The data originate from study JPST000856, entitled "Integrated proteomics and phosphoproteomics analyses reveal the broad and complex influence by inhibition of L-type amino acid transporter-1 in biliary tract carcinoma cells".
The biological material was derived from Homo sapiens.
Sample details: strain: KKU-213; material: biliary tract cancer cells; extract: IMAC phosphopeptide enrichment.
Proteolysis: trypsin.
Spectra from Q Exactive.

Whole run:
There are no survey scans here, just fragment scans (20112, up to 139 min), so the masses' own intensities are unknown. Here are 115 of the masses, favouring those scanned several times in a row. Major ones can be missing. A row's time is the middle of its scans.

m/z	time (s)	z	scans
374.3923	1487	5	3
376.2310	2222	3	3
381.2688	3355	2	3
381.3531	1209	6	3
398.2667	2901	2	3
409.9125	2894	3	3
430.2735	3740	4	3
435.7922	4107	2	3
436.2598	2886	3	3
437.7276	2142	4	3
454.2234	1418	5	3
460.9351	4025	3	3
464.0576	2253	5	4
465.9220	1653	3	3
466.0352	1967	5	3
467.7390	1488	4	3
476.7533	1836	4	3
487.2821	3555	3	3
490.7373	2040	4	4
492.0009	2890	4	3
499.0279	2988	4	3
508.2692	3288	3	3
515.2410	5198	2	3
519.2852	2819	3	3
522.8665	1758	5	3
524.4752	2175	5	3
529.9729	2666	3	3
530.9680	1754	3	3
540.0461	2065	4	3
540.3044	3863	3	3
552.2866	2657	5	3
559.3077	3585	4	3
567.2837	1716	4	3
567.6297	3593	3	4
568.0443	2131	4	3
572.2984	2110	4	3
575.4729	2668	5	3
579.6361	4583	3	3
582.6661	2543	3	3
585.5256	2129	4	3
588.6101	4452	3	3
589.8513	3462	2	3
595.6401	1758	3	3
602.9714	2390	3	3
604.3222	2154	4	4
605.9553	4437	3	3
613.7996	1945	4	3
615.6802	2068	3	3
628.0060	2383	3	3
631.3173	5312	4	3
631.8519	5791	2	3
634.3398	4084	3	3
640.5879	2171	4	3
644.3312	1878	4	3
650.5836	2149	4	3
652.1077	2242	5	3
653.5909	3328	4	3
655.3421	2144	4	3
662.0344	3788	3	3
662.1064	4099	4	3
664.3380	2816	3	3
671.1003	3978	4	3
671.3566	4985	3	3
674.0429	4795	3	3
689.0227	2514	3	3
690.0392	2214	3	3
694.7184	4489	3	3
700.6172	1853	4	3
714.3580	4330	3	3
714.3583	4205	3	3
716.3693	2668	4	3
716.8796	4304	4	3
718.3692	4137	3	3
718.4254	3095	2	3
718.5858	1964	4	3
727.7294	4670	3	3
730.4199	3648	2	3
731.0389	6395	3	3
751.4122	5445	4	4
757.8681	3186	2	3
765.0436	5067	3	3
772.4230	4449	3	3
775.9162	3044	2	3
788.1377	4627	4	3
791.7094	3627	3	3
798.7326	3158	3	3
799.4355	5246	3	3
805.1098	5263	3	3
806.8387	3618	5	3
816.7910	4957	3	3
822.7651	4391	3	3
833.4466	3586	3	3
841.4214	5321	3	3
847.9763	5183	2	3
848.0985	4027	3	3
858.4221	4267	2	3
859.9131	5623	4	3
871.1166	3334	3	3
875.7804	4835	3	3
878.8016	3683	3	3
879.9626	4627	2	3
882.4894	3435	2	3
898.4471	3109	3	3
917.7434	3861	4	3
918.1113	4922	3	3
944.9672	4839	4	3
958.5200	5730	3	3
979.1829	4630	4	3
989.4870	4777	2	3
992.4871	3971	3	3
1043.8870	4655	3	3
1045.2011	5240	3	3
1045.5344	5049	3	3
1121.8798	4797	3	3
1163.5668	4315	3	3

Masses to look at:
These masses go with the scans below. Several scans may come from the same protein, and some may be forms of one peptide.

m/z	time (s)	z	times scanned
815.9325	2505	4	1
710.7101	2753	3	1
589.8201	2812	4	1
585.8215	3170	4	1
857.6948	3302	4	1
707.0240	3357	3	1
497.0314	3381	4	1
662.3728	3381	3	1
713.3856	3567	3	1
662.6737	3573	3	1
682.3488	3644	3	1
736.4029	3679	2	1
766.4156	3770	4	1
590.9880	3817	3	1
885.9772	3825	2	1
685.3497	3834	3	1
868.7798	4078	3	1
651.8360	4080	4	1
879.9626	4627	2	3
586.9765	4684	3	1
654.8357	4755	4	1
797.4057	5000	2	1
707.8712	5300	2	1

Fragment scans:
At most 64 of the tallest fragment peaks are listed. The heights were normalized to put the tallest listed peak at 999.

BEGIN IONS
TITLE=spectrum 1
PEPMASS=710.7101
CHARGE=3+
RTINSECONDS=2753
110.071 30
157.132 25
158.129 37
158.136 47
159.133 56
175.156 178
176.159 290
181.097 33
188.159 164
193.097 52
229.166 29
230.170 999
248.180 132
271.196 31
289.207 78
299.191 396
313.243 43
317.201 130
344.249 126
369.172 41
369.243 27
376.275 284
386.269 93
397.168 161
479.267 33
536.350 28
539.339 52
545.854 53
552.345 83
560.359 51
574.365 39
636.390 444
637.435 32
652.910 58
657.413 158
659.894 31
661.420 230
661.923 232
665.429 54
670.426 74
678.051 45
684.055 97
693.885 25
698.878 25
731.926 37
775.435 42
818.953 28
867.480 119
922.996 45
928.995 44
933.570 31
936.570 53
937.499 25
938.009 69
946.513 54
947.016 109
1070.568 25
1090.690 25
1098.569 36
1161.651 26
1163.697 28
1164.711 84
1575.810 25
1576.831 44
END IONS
Peak identities:
376.275  y1
539.339  y2
636.390  y3
1090.690  y5
545.854  y5(2+)
574.365  y6(2+)
659.894  y9(2+)
731.926  y11(2+)
775.435  y12(2+)
818.953  y13(2+)
867.480  y14(2+)
397.168  b1
698.878  b12-H3PO4(2+)
369.172  a1
678.051  p-H3PO4(3+)
230.170  cleaved tag
Putative peptide: [TMT6plex]-S[Phospho]PSSGSGGGGPK[TMT6plex]PYK[TMT6plex]
Match probability: 98%
Protein: Zinc finger protein 777 (ZNF777, Q9ULD5)

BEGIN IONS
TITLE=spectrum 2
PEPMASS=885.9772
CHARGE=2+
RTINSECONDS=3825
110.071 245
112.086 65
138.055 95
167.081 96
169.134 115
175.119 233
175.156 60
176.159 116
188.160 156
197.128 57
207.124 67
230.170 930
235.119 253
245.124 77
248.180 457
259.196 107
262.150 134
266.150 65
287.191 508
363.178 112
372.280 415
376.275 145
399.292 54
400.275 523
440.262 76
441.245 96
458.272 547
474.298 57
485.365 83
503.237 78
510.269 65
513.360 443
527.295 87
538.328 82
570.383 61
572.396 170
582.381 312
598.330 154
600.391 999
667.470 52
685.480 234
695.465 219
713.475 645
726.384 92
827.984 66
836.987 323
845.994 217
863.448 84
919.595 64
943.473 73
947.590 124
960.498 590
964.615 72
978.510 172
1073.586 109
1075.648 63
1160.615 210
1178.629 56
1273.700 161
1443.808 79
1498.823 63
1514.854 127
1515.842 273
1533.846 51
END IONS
Peak identities:
175.119  y1
262.150  y2
458.272  y4
287.191  b1
400.275  b2
513.360  b3
600.391  b4
713.475  b5
947.590  b7
474.298  b7(2+)
1075.648  b8
538.328  b8(2+)
245.124  y2-NH3
440.262  y4-H2O
441.245  y4-NH3
527.295  y5-H3PO4
598.330  y6-H3PO4
726.384  y7-H3PO4
863.448  y8-H3PO4
960.498  y9-H3PO4
1073.586  y10-H3PO4
1160.615  y11-H3PO4
1273.700  y12-H3PO4
582.381  b4-H2O
695.465  b5-H2O
259.196  a1
372.280  a2
485.365  a3
572.396  a4
685.480  a5
919.595  a7
836.987  p-H3PO4(2+)
169.134  int. PV-CO
197.128  int. PV
207.124  int. PH-CO
235.119  int. PH
363.178  int. PHQ
110.071  H immonium
112.086  R-NH3 immonium
230.170  cleaved tag
Putative peptide: [TMT6plex]-GILSLPHQAS[Phospho]PVSR
Match probability: 99%
Protein: E3 SUMO-protein ligase PIAS1 (PIAS1, O75925)

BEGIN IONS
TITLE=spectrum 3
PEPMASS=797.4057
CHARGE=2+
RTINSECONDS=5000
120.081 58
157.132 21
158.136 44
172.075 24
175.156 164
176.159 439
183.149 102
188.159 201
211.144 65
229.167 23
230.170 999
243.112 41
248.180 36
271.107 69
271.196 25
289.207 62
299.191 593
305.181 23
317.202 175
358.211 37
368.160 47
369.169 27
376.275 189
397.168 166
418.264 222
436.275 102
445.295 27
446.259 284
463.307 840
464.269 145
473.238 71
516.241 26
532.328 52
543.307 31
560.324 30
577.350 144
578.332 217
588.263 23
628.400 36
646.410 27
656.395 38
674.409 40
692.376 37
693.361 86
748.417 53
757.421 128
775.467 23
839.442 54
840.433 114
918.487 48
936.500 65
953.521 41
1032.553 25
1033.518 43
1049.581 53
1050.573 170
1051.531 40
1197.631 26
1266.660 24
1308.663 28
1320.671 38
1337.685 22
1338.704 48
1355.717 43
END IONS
Peak identities:
376.275  y1
463.307  y2
577.350  y3
692.376  y4
839.442  y5
1049.581  y7
397.168  b1
445.295  y2-H2O
560.324  y3-NH3
446.259  b2-H3PO4
543.307  b3-H3PO4
656.395  b4-H3PO4
918.487  b6-H3PO4
369.169  a1
516.241  a2
358.211  int. FPL
473.238  int. PLFD
120.081  F immonium
230.170  cleaved tag
Putative peptide: [TMT6plex]-S[Phospho]FPLFDNSK[TMT6plex] with an M+1 precursor
Match probability: 90%
Protein: Protein FAM83B (FAM83B, Q5T0W9)

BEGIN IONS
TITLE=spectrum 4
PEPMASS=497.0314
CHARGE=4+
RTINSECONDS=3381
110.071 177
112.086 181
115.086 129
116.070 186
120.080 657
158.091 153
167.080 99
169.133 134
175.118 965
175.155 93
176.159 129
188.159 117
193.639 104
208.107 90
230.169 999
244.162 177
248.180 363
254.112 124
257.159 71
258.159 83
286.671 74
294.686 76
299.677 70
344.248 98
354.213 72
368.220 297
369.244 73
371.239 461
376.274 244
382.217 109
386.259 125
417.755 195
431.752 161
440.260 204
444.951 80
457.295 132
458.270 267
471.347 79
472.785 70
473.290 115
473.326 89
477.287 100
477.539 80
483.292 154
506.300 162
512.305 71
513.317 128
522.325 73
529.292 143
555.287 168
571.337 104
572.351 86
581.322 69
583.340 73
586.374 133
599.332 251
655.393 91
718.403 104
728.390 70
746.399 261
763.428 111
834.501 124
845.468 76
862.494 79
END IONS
Peak identities:
175.118  y1
371.239  y3
193.639  b1(2+)
258.159  b2(2+)
763.428  b4
382.217  b4(2+)
862.494  b5
431.752  b5(2+)
444.951  b7(3+)
483.292  b8(3+)
158.091  y1-NH3
257.159  y2-NH3
354.213  y3-NH3
440.260  y4-H3PO4
555.287  y5-H3PO4
513.317  y7-H3PO4(2+)
599.332  b3-NH3
299.677  b3-H2O(2+)
746.399  b4-NH3
845.468  b5-NH3
834.501  a5
471.347  int. LK[TMT6plex]
473.290  int. K[TMT6plex]D
586.374  int. LK[TMT6plex]D
112.086  R-NH3 immonium
120.080  F immonium
230.169  cleaved tag
Putative peptide: [TMT6plex]-RETFVLK[TMT6plex]DS[Phospho]PVR
Match probability: 99%
Protein: Isoform A of Proline/serine-rich coiled-coil protein 1 (PSRC1, Q6PGN9-2) (or a close relative)

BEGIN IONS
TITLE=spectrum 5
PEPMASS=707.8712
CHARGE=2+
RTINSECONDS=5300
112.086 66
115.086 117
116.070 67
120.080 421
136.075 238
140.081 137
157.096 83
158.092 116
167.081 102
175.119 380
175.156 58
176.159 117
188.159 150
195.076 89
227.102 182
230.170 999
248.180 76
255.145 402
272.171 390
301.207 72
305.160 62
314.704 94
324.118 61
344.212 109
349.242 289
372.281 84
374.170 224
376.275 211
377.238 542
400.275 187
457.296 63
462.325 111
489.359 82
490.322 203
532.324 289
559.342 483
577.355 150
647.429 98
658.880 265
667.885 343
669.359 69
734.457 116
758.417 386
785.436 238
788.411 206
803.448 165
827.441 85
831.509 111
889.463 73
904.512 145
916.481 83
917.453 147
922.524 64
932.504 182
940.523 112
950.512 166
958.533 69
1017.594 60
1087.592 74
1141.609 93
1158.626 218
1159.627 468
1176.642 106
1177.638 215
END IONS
Peak identities:
175.119  y1
272.171  y2
532.324  y4
758.417  y6
377.238  b1
490.322  b2
158.092  y1-NH3
255.145  y2-NH3
827.441  y7-H3PO4
940.523  y8-H3PO4
559.342  b3-H3PO4
785.436  b5-H3PO4
932.504  b6-H3PO4
349.242  a1
462.325  a2
658.880  p-H3PO4(2+)
227.102  int. PE
374.170  int. PEF
112.086  R-NH3 immonium
120.080  F immonium
230.170  cleaved tag
Putative peptide: [TMT6plex]-FLS[Phospho]PEFIPR
Match probability: 99%
Protein: Large ribosomal subunit protein bL19m (MRPL19, P49406)

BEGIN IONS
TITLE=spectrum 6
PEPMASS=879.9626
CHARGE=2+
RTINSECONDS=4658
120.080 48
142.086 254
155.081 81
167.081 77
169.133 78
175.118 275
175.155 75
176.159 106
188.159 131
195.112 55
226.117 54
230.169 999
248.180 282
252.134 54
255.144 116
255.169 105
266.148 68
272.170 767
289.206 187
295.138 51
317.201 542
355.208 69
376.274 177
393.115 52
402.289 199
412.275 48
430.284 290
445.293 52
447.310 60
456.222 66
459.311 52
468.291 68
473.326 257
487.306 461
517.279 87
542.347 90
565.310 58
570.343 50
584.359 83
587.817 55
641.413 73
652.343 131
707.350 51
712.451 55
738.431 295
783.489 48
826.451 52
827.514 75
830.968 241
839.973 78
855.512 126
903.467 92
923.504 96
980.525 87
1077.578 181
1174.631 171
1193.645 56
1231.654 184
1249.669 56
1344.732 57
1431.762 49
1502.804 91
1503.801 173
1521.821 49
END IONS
Peak identities:
175.118  y1
272.170  y2
317.201  b1
430.284  b2
487.306  b3
584.359  b4
738.431  b6
1193.645  b10
255.144  y2-NH3
355.208  y3-H3PO4
468.291  y4-H3PO4
826.451  y7-H3PO4
923.504  y8-H3PO4
980.525  y9-H3PO4
1077.578  y10-H3PO4
1174.631  y11-H3PO4
587.817  y11-H3PO4(2+)
1231.654  y12-H3PO4
1344.732  y13-H3PO4
412.275  b2-H2O
289.206  a1
402.289  a2
459.311  a3
830.968  p-H3PO4(2+)
155.081  int. GP
195.112  int. PP
252.134  int. GPP
456.222  int. PPFN
120.080  F immonium
230.169  cleaved tag
Putative peptide: [TMT6plex]-SLGPPGPPFNIT[Phospho]PR
Match probability: 99%
Protein: Myoferlin (MYOF, Q9NZM1)

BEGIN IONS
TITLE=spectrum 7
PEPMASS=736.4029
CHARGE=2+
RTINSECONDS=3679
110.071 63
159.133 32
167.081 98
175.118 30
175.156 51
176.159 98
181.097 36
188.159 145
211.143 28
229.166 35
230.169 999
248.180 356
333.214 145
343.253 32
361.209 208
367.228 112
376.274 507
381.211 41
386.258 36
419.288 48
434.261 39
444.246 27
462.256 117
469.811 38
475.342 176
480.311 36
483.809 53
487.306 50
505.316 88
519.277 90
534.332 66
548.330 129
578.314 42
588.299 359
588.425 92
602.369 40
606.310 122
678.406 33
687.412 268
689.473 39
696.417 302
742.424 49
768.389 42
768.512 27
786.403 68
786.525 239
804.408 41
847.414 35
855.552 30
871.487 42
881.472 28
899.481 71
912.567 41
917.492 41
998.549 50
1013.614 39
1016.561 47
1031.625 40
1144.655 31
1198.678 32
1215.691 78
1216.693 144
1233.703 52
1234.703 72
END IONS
Peak identities:
376.274  y1
475.342  y2
588.425  y3
689.473  y4
786.525  y5
361.209  b1
462.256  b2
519.277  b3
768.512  y5-H2O
855.552  y6-H3PO4
912.567  y7-H3PO4
1013.614  y8-H3PO4
444.246  b2-H2O
588.299  b4-H3PO4
786.403  b6-H3PO4
899.481  b7-H3PO4
998.549  b8-H3PO4
333.214  a1
434.261  a2
687.412  p-H3PO4(2+)
230.169  cleaved tag
Putative peptide: [TMT6plex]-MTGS[Phospho]PTLVK[TMT6plex]
Match probability: 99%
Protein: Forkhead box protein P4 (FOXP4, Q8IVH2)

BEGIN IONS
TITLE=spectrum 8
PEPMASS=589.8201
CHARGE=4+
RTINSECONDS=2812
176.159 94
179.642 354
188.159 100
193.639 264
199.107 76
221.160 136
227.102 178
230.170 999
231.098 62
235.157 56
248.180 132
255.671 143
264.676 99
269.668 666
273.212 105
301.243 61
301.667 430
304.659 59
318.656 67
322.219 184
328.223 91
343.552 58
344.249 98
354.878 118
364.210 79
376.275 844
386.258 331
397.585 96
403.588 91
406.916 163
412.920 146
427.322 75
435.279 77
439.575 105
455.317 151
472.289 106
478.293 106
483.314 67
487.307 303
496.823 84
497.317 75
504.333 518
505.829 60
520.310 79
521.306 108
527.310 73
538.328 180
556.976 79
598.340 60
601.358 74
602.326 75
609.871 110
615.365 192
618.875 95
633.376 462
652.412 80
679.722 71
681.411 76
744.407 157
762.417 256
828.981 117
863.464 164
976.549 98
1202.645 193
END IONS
Peak identities:
376.275  y1
504.333  y2
633.376  y3
762.417  y4
863.464  y5
976.549  y6
1202.645  y8
828.981  y10(2+)
193.639  b1(2+)
487.307  y2-NH3
615.365  y3-H2O
744.407  y4-H2O
602.326  b3-H3PO4
301.667  b3-H3PO4(2+)
681.411  int. PK[TMT6plex]PE
230.170  cleaved tag
Putative peptide: [TMT6plex]-RM[Oxidation]S[Phospho]PK[TMT6plex]PELTEEQK[TMT6plex]
Match probability: 99%
Protein: Centrin-2 (CETN2, P41208)

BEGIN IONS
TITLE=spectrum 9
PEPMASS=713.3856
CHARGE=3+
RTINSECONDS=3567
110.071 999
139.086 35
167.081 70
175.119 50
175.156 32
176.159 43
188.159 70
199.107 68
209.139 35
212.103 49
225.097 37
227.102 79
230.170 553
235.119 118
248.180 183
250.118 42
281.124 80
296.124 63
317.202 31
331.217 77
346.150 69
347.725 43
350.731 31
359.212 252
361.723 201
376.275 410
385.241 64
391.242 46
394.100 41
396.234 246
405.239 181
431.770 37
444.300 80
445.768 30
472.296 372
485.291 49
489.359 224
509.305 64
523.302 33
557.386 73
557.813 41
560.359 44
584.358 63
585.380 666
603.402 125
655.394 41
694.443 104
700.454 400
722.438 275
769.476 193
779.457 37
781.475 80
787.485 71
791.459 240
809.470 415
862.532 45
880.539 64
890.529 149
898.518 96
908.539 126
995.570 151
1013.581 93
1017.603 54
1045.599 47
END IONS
Peak identities:
376.275  y1
489.359  y2
603.402  y3
700.454  y4
350.731  y4(2+)
359.212  b1
472.296  b2
585.380  b3
722.438  b4
361.723  b4(2+)
809.470  b5
405.239  b5(2+)
908.539  b6
1045.599  b7
523.302  b7(2+)
769.476  y5-H3PO4
385.241  y5-H3PO4(2+)
898.518  y6-H3PO4
995.570  y7-H3PO4
791.459  b5-H2O
396.234  b5-H2O(2+)
890.529  b6-H2O
445.768  b6-H2O(2+)
331.217  a1
444.300  a2
557.386  a3
694.443  a4
781.475  a5
880.539  a6
1017.603  a7
199.107  int. PE-CO
212.103  int. PN
225.097  int. HS
227.102  int. PE
235.119  int. HP
394.100  int. PES[Phospho]
110.071  H immonium
230.170  cleaved tag
Putative peptide: [TMT6plex]-ELLHSVHPES[Phospho]PNLK[TMT6plex]
Match probability: 99%
Protein: Phosphatidylinositol-3,5-bisphosphate 3-phosphatase MTMR6 (MTMR6, Q9Y217)

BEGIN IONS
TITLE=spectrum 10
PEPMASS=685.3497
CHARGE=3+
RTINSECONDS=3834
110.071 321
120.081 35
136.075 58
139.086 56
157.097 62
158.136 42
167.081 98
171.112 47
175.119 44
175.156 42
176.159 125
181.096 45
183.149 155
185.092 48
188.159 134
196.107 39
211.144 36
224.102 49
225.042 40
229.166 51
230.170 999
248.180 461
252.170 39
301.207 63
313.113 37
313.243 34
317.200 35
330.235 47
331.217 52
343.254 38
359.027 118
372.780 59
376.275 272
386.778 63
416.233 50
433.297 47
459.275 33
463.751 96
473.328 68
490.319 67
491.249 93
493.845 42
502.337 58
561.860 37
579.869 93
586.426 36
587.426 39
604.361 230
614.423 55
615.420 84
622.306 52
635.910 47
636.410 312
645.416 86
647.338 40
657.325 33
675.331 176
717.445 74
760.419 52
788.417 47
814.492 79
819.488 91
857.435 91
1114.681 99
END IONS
Peak identities:
376.275  y1
490.319  y2
604.361  y3
717.445  y4
814.492  y5
331.217  b1
491.249  b2
675.331  b4
788.417  b5
657.325  b4-H2O
857.435  b6-H3PO4
647.338  a4
760.419  a5
230.170  cleaved tag
Putative peptide: [TMT6plex]-TC[Carbamidomethyl]PSLS[Phospho]PTSPLNNK[TMT6plex]
Match probability: 75%
Not ruled out: [TMT6plex]-TC[Carbamidomethyl]PSLSPTS[Phospho]PLNNK[TMT6plex] (prob. 20%)
Protein: E3 SUMO-protein ligase PIAS1 (PIAS1, O75925)

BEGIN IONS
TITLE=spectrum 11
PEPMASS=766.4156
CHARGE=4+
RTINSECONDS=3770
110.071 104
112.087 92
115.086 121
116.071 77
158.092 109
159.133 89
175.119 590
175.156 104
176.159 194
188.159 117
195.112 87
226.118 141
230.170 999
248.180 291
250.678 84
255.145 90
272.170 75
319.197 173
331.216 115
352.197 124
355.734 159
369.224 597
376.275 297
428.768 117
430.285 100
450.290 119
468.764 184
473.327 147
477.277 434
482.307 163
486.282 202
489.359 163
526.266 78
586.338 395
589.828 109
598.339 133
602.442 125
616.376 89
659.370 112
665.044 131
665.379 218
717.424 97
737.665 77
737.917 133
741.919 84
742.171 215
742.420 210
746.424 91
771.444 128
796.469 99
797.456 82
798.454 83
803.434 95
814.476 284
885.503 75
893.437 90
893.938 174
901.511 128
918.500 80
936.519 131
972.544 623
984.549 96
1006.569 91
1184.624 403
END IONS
Peak identities:
175.119  y1
616.376  y5
717.424  y6
814.476  y7
901.511  y8
972.544  y9
1184.624  y11
771.444  y12(2+)
885.503  y14(2+)
1006.569  y16(2+)
526.266  b6(2+)
158.092  y1-NH3
796.469  y7-H2O
797.456  y7-NH3
355.734  b4-H3PO4(2+)
477.277  b6-H3PO4(2+)
598.339  b8-H3PO4(2+)
741.919  p-H3PO4(4+)
112.087  R-NH3 immonium
230.170  cleaved tag
742.171  p-H3PO4(4+) M+1
742.420  p-H3PO4(4+) M+2
798.454  y7-NH3 M+1
Putative peptide: [TMT6plex]-RRVS[Phospho]QDLEVEK[TMT6plex]PDASPTSLQLR
Match probability: 99%
Protein: SAM and SH3 domain-containing protein 1 (SASH1, O94885)

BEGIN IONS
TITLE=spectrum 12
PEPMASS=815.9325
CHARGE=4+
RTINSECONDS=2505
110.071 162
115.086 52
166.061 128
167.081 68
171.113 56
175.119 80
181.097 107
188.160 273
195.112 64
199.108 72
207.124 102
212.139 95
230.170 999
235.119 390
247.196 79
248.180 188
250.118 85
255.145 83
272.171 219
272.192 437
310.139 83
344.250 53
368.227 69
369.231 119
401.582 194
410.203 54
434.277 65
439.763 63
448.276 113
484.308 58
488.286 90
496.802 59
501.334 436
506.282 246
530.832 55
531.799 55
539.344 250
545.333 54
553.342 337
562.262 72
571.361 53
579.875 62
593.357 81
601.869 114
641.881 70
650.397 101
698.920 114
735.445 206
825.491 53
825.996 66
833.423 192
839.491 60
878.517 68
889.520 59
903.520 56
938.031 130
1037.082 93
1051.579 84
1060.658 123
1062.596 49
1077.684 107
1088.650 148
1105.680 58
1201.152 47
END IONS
Peak identities: -
Putative peptide: no reliable match

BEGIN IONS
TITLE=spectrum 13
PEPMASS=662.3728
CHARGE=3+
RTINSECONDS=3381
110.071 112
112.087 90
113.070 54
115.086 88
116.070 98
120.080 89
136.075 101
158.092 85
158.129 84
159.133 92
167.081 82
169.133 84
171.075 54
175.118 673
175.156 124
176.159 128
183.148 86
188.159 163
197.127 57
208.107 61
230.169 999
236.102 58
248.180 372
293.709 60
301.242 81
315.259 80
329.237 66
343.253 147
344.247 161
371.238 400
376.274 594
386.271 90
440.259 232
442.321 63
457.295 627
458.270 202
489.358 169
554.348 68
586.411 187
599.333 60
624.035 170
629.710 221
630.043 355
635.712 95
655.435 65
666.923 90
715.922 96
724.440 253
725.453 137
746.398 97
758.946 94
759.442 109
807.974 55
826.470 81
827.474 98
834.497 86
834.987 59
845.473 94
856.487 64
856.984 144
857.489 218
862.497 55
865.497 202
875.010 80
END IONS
Same neutral mass as scan 4, in a different charge state and at about the same time. Shared peaks include scan 4's b5, y1 and y3.
Peak identities:
175.118  y1
371.238  y3
386.271  b1
862.497  b5
666.923  b7(2+)
724.440  b8(2+)
158.092  y1-NH3
440.259  y4-H3PO4
599.333  b3-NH3
746.398  b4-NH3
845.473  b5-NH3
715.922  b8-NH3(2+)
758.946  b9-H3PO4(2+)
834.497  a5
629.710  p-H3PO4(3+)
112.087  R-NH3 immonium
120.080  F immonium
230.169  cleaved tag
630.043  p-H3PO4(3+) M+1
759.442  b9-H3PO4(2+) M+1
Putative peptide: [TMT6plex]-RETFVLK[TMT6plex]DS[Phospho]PVR
Match probability: 98%
Protein: Isoform A of Proline/serine-rich coiled-coil protein 1 (PSRC1, Q6PGN9-2) (or a close relative)

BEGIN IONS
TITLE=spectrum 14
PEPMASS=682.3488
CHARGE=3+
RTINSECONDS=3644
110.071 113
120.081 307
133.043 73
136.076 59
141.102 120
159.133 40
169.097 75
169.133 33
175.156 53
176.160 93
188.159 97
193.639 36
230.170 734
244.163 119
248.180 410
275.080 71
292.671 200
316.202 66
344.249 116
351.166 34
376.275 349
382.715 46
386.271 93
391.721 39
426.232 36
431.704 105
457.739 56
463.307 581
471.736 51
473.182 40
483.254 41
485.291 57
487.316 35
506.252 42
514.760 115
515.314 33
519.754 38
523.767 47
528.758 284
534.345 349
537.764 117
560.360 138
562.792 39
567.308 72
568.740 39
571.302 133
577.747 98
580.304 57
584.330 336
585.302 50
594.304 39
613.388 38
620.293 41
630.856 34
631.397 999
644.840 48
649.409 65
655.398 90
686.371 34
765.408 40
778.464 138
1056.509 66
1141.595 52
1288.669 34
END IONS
Peak identities:
376.275  y1
463.307  y2
534.345  y3
631.397  y4
316.202  y4(2+)
778.464  y5
386.271  b1
193.639  b1(2+)
515.314  b2
577.747  b7(2+)
613.388  y4-H2O
584.330  b3-H3PO4
292.671  b3-H3PO4(2+)
391.721  b5-H3PO4(2+)
431.704  b5-H2O(2+)
471.736  b6-H3PO4(2+)
1056.509  b7-H3PO4
528.758  b7-H3PO4(2+)
568.740  b7-H2O(2+)
585.302  b8-H3PO4(2+)
487.316  a2
141.102  int. PA-CO
169.097  int. PA
275.080  int. C[Carbamidomethyl]N
473.182  int. PTC[Carbamidomethyl]N
120.081  F immonium
133.043  C(cam) immonium
230.170  cleaved tag
Putative peptide: [TMT6plex]-RES[Phospho]PTC[Carbamidomethyl]NLFPASK[TMT6plex]
Match probability: 99%
Protein: Isoform A of Proline/serine-rich coiled-coil protein 1 (PSRC1, Q6PGN9-2) (or a close relative)

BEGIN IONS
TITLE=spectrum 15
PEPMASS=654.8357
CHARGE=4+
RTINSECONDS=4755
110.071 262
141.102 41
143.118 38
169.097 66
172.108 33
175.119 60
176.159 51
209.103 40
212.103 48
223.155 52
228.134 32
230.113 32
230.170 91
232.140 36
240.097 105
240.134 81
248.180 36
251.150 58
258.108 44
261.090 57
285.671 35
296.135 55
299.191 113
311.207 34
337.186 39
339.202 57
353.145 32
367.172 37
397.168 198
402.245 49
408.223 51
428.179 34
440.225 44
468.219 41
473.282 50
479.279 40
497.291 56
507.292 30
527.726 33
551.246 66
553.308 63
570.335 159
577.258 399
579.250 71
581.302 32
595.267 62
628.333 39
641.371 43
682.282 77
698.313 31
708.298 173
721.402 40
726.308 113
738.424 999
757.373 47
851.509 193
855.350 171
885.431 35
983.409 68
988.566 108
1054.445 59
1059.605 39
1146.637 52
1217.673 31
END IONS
Peak identities: -
Putative peptide: not identified

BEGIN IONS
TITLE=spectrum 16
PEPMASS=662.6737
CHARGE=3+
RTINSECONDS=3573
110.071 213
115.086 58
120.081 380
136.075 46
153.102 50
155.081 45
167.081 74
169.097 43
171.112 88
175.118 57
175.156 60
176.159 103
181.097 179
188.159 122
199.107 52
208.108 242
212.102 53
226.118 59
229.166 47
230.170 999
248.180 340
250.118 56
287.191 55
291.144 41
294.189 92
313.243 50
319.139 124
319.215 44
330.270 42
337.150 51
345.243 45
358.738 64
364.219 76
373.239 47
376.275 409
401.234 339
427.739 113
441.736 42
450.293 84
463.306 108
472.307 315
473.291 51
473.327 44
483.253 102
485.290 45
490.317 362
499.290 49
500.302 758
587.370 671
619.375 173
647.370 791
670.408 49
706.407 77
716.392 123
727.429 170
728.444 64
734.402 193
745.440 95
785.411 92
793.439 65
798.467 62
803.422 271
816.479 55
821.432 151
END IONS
Peak identities:
376.275  y1
490.317  y2
587.370  y3
294.189  y3(2+)
287.191  b1
401.234  b2
500.302  b3
647.370  b4
734.402  b5
821.432  b6
473.291  y2-NH3
670.408  y4-H3PO4
727.429  y5-H3PO4
364.219  y5-H3PO4(2+)
798.467  y6-H3PO4
716.392  b5-H2O
803.422  b6-H2O
373.239  a2
472.307  a3
619.375  a4
706.407  a5
793.439  a6
171.112  int. PT-CO
181.097  int. PT-H2O
199.107  int. PT
212.102  int. PN
120.081  F immonium
230.170  cleaved tag
Putative peptide: [TMT6plex]-GNVFSSPTAAGT[Phospho]PNK[TMT6plex]
Match probability: 75%
Not ruled out: [TMT6plex]-GNVFSSPT[Phospho]AAGTPNK[TMT6plex] (prob. 20%)
Protein: Caldesmon (CALD1, Q05682)

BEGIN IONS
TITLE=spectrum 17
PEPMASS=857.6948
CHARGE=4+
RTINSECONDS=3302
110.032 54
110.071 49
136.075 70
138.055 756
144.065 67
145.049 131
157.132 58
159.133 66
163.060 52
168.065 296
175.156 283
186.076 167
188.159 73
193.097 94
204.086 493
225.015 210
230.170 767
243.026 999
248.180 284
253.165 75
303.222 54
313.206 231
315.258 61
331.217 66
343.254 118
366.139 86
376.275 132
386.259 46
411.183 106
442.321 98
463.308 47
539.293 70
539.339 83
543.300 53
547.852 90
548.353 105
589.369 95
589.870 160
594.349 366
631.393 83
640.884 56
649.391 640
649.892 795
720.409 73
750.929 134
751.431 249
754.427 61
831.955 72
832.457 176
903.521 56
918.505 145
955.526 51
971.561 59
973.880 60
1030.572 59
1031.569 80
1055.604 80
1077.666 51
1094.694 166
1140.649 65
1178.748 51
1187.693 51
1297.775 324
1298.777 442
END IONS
Peak identities:
376.275  y1
463.308  y2
918.505  y7
1187.693  y9
594.349  y9(2+)
331.217  b1
543.300  b3
631.393  y4-H2O
1140.649  b7-H3PO4
303.222  a1
230.170  cleaved tag
Putative peptide: [TMT6plex]-TPDGNK[TMT6plex]S[Phospho]PAPK[TMT6plex]PS[Phospho]DLRPGDVSSK[TMT6plex] with an M+1 precursor
Match probability: 35%
Not ruled out: [TMT6plex]-T[Phospho]PDGNK[TMT6plex]S[Phospho]PAPK[TMT6plex]PSDLRPGDVSSK[TMT6plex] with an M+1 precursor (prob. 15%); [TMT6plex]-T[Phospho]PDGNK[TMT6plex]SPAPK[TMT6plex]PS[Phospho]DLRPGDVSSK[TMT6plex] with an M+1 precursor (prob. 10%); [TMT6plex]-T[Phospho]PDGN[Deamidated]K[TMT6plex]S[Phospho]PAPK[TMT6plex]PSDLRPGDVSSK[TMT6plex] (prob. 10%); other (prob. 30%)
Protein: Caldesmon (CALD1, Q05682), if the peptide is right

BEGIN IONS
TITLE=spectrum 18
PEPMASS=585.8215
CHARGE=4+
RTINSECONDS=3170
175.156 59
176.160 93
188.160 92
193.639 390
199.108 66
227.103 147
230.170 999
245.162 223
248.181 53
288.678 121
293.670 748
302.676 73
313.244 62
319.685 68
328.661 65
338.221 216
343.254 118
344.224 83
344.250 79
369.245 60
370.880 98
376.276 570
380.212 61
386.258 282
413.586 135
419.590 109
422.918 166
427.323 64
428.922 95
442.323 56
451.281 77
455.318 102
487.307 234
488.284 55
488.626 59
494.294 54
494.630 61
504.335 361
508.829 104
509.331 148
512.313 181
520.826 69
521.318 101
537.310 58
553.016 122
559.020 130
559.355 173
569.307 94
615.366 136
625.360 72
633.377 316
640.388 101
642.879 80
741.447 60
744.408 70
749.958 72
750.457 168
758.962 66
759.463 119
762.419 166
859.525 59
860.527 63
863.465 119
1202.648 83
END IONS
Against scan 8, the neutral mass is about 15.99 Da lighter. The peaks in common include scan 8's b1(2+), y1, y2, y3, y4, y5 and y8.
Peak identities:
376.276  y1
504.335  y2
633.377  y3
762.419  y4
863.465  y5
1202.648  y8
193.639  b1(2+)
380.212  b5(3+)
487.307  y2-NH3
615.366  y3-H2O
744.408  y4-H2O
293.670  b3-H3PO4(2+)
520.826  b5-H3PO4(2+)
230.170  cleaved tag
Putative peptide: [TMT6plex]-RMS[Phospho]PK[TMT6plex]PELTEEQK[TMT6plex]
Match probability: 99%
Protein: Centrin-2 (CETN2, P41208)

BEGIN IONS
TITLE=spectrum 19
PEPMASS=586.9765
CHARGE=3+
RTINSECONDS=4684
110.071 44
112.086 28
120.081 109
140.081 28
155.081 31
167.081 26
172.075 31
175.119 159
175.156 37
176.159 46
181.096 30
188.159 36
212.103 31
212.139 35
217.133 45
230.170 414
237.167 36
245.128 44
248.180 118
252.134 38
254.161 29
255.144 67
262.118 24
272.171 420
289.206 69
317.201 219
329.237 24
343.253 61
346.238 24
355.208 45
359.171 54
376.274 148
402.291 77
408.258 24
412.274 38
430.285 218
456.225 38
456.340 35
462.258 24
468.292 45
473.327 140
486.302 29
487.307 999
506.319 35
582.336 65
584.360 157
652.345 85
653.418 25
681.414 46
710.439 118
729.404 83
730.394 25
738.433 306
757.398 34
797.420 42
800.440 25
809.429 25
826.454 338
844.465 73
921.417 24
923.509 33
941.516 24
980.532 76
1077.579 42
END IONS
Same neutral mass as scan 6, in a different charge state and at about the same time. The peaks in common include scan 6's b1, b2, b3, b4, b6, y1 and y2.
Peak identities:
175.119  y1
272.171  y2
317.201  b1
430.285  b2
487.307  b3
584.360  b4
681.414  b5
738.433  b6
254.161  y2-H2O
255.144  y2-NH3
355.208  y3-H3PO4
468.292  y4-H3PO4
582.336  y5-H3PO4
729.404  y6-H3PO4
826.454  y7-H3PO4
923.509  y8-H3PO4
462.258  y8-H3PO4(2+)
980.532  y9-H3PO4
1077.579  y10-H3PO4
412.274  b2-H2O
289.206  a1
402.291  a2
653.418  a5
710.439  a6
155.081  int. GP
217.133  int. PF-CO
245.128  int. PF
252.134  int. GPP
262.118  int. FN
359.171  int. PFN
456.225  int. PPFN
112.086  R-NH3 immonium
120.081  F immonium
230.170  cleaved tag
Putative peptide: [TMT6plex]-SLGPPGPPFNIT[Phospho]PR
Match probability: 99%
Protein: Myoferlin (MYOF, Q9NZM1)

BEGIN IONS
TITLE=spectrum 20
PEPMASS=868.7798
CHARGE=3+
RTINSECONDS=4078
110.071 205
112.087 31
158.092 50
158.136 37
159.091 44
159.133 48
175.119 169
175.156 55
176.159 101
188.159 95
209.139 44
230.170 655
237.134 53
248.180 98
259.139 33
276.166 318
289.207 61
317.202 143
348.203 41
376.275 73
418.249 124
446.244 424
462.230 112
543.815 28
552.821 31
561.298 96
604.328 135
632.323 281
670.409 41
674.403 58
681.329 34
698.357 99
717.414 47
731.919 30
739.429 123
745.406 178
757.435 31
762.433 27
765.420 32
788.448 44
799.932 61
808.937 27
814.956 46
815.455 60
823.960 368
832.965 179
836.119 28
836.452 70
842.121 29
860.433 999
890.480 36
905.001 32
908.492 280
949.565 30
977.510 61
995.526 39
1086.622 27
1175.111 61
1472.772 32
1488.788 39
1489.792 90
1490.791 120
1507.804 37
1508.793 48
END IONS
Peak identities:
175.119  y1
276.166  y2
462.230  y4
561.298  y5
698.357  y6
908.492  y8
317.202  b1
446.244  b2
632.323  b3
745.406  b4
860.433  b5
765.420  b9(2+)
158.092  y1-NH3
259.139  y2-NH3
681.329  y6-NH3
890.480  y8-H2O
977.510  y9-H3PO4
731.919  y11-H3PO4(2+)
823.960  y13-H3PO4(2+)
799.932  b10-H3PO4(2+)
905.001  b12-H3PO4(2+)
289.207  a1
418.249  a2
604.328  a3
717.414  a4
836.119  p-H3PO4(3+)
209.139  int. HV-CO
237.134  int. HV
348.203  int. PLH
670.409  int. PSQK[TMT6plex]
110.071  H immonium
112.087  R-NH3 immonium
159.091  W immonium
230.170  cleaved tag
836.452  p-H3PO4(3+) M+1
Putative peptide: [TMT6plex]-SEWLDPSQK[TMT6plex]S[Phospho]PLHVGETR
Match probability: 98%
Protein: Transcription intermediary factor 1-alpha (TRIM24, O15164)

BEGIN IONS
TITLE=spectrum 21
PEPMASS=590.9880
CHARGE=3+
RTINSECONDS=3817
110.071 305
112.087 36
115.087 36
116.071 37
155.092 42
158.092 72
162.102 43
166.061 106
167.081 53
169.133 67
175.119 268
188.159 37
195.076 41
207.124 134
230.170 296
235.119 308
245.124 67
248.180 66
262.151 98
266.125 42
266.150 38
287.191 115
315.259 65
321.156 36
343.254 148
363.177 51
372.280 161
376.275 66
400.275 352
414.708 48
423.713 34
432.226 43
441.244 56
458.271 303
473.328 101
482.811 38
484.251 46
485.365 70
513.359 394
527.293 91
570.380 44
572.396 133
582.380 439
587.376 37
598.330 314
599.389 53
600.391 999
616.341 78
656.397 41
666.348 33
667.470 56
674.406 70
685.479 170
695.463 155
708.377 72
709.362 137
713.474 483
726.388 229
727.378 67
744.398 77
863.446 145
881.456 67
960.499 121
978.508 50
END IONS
The same neutral mass as scan 2, in a different charge state and at about the same time. The peaks in common include that scan's b1, b2, b3, b4, b5, y1, y2 and y4.
Peak identities:
175.119  y1
262.151  y2
458.271  y4
287.191  b1
400.275  b2
513.359  b3
600.391  b4
713.474  b5
158.092  y1-NH3
245.124  y2-NH3
441.244  y4-NH3
527.293  y5-H3PO4
598.330  y6-H3PO4
726.388  y7-H3PO4
863.446  y8-H3PO4
432.226  y8-H3PO4(2+)
960.499  y9-H3PO4
582.380  b4-H2O
695.463  b5-H2O
372.280  a2
485.365  a3
572.396  a4
685.479  a5
207.124  int. PH-CO
235.119  int. PH
266.125  int. HQ
363.177  int. PHQ
110.071  H immonium
112.087  R-NH3 immonium
230.170  cleaved tag
Putative peptide: [TMT6plex]-GILSLPHQAS[Phospho]PVSR
Match probability: 99%
Protein: E3 SUMO-protein ligase PIAS1 (PIAS1, O75925)

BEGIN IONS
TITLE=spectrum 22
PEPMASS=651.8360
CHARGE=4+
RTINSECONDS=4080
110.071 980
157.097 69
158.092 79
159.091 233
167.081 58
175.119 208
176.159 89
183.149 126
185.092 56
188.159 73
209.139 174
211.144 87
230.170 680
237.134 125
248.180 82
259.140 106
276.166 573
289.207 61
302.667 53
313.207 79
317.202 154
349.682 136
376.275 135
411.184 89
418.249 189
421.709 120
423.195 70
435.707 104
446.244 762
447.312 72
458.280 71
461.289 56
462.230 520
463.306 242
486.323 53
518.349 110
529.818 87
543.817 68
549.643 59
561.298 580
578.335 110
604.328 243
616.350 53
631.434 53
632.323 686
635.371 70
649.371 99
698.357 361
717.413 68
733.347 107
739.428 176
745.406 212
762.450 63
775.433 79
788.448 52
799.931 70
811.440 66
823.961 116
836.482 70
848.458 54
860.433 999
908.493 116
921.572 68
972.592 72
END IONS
Same neutral mass as scan 20, in a different charge state and at about the same time. Shared peaks include scan 20's b4, b5, y1, y2, y4, y5, y6 and y8.
Peak identities:
175.119  y1
276.166  y2
462.230  y4
561.298  y5
698.357  y6
349.682  y6(2+)
811.440  y7
908.493  y8
317.202  b1
446.244  b2
632.323  b3
745.406  b4
860.433  b5
158.092  y1-NH3
259.140  y2-NH3
775.433  y12-H3PO4(2+)
823.961  y13-H3PO4(2+)
799.931  b10-H3PO4(2+)
848.458  b11-H3PO4(2+)
289.207  a1
418.249  a2
604.328  a3
717.413  a4
157.097  int. VG
167.081  int. PS-H2O
183.149  int. PL-CO
185.092  int. PS
209.139  int. HV-CO
211.144  int. PL
237.134  int. HV
423.195  int. HVGE
486.323  int. QK[TMT6plex]
110.071  H immonium
159.091  W immonium
230.170  cleaved tag
Putative peptide: [TMT6plex]-SEWLDPSQK[TMT6plex]S[Phospho]PLHVGETR
Match probability: 65%
Not ruled out: [TMT6plex]-SEWLDPS[Phospho]QK[TMT6plex]SPLHVGETR (prob. 35%)
Protein: Transcription intermediary factor 1-alpha (TRIM24, O15164)

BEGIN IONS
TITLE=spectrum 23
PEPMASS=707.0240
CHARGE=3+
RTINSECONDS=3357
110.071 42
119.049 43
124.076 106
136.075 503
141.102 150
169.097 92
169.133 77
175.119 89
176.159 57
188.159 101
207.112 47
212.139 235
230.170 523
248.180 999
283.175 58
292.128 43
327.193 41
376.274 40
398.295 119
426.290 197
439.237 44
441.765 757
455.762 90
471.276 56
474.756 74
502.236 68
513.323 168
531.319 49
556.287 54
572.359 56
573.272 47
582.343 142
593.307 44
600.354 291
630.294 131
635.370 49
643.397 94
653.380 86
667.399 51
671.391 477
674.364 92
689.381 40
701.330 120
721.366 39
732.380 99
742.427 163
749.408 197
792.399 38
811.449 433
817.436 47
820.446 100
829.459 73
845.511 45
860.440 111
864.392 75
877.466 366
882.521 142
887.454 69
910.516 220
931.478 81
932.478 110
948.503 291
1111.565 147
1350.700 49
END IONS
Peak identities: -
Putative peptide: unassigned

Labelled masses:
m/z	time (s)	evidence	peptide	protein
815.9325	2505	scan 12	unknown	-
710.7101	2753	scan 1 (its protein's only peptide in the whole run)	[TMT6plex]-S[Phospho]PSSGSGGGGPK[TMT6plex]PYK[TMT6plex]	ZNF777 (rests on one peptide)
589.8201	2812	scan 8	[TMT6plex]-RM[Oxidation]S[Phospho]PK[TMT6plex]PELTEEQK[TMT6plex]	CETN2
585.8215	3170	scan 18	[TMT6plex]-RMS[Phospho]PK[TMT6plex]PELTEEQK[TMT6plex]	CETN2
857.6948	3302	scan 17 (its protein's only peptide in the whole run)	[TMT6plex]-TPDGNK[TMT6plex]S[Phospho]PAPK[TMT6plex]PS[Phospho]DLRPGDVSSK[TMT6plex] with an M+1 precursor (only a guess)	CALD1, if the peptide is right (rests on one peptide)
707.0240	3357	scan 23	unknown	-
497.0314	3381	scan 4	[TMT6plex]-RETFVLK[TMT6plex]DS[Phospho]PVR	PSRC1 (or a close relative)
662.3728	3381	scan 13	[TMT6plex]-RETFVLK[TMT6plex]DS[Phospho]PVR	PSRC1 (or a close relative)
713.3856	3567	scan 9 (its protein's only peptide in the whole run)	[TMT6plex]-ELLHSVHPES[Phospho]PNLK[TMT6plex]	MTMR6 (rests on one peptide)
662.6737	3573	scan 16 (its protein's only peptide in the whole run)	[TMT6plex]-GNVFSSPTAAGT[Phospho]PNK[TMT6plex] (site uncertain)	CALD1 (rests on one peptide)
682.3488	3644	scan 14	[TMT6plex]-RES[Phospho]PTC[Carbamidomethyl]NLFPASK[TMT6plex]	PSRC1 (or a close relative)
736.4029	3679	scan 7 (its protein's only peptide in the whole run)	[TMT6plex]-MTGS[Phospho]PTLVK[TMT6plex]	FOXP4 (rests on one peptide)
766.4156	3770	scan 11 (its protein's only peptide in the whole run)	[TMT6plex]-RRVS[Phospho]QDLEVEK[TMT6plex]PDASPTSLQLR	SASH1 (rests on one peptide)
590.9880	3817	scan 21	[TMT6plex]-GILSLPHQAS[Phospho]PVSR	PIAS1
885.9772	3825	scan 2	[TMT6plex]-GILSLPHQAS[Phospho]PVSR	PIAS1
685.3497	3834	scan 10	[TMT6plex]-TC[Carbamidomethyl]PSLS[Phospho]PTSPLNNK[TMT6plex] (site uncertain)	PIAS1
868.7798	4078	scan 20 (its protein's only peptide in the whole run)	[TMT6plex]-SEWLDPSQK[TMT6plex]S[Phospho]PLHVGETR	TRIM24 (rests on one peptide)
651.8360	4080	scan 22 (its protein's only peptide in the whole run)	[TMT6plex]-SEWLDPSQK[TMT6plex]S[Phospho]PLHVGETR (site uncertain)	TRIM24 (rests on one peptide)
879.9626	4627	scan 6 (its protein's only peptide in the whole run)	[TMT6plex]-SLGPPGPPFNIT[Phospho]PR	MYOF (rests on one peptide)
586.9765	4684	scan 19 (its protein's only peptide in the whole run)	[TMT6plex]-SLGPPGPPFNIT[Phospho]PR	MYOF (rests on one peptide)
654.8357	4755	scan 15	unknown	-
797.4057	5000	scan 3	[TMT6plex]-S[Phospho]FPLFDNSK[TMT6plex] with an M+1 precursor	FAM83B
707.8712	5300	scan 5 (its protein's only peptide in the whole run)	[TMT6plex]-FLS[Phospho]PEFIPR	MRPL19 (rests on one peptide)

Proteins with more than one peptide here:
- Scans 2, 10 and 21: 2 peptides of E3 SUMO-protein ligase PIAS1 (PIAS1, O75925). These scans cover residues 480-507 of its 651 residues.
- Scans 4, 13 and 14: 2 peptides of Isoform A of Proline/serine-rich coiled-coil protein 1 (PSRC1, Q6PGN9-2). These scans cover residues 114-125 and 173-185 of its 333 residues. Each could also come from a close relative.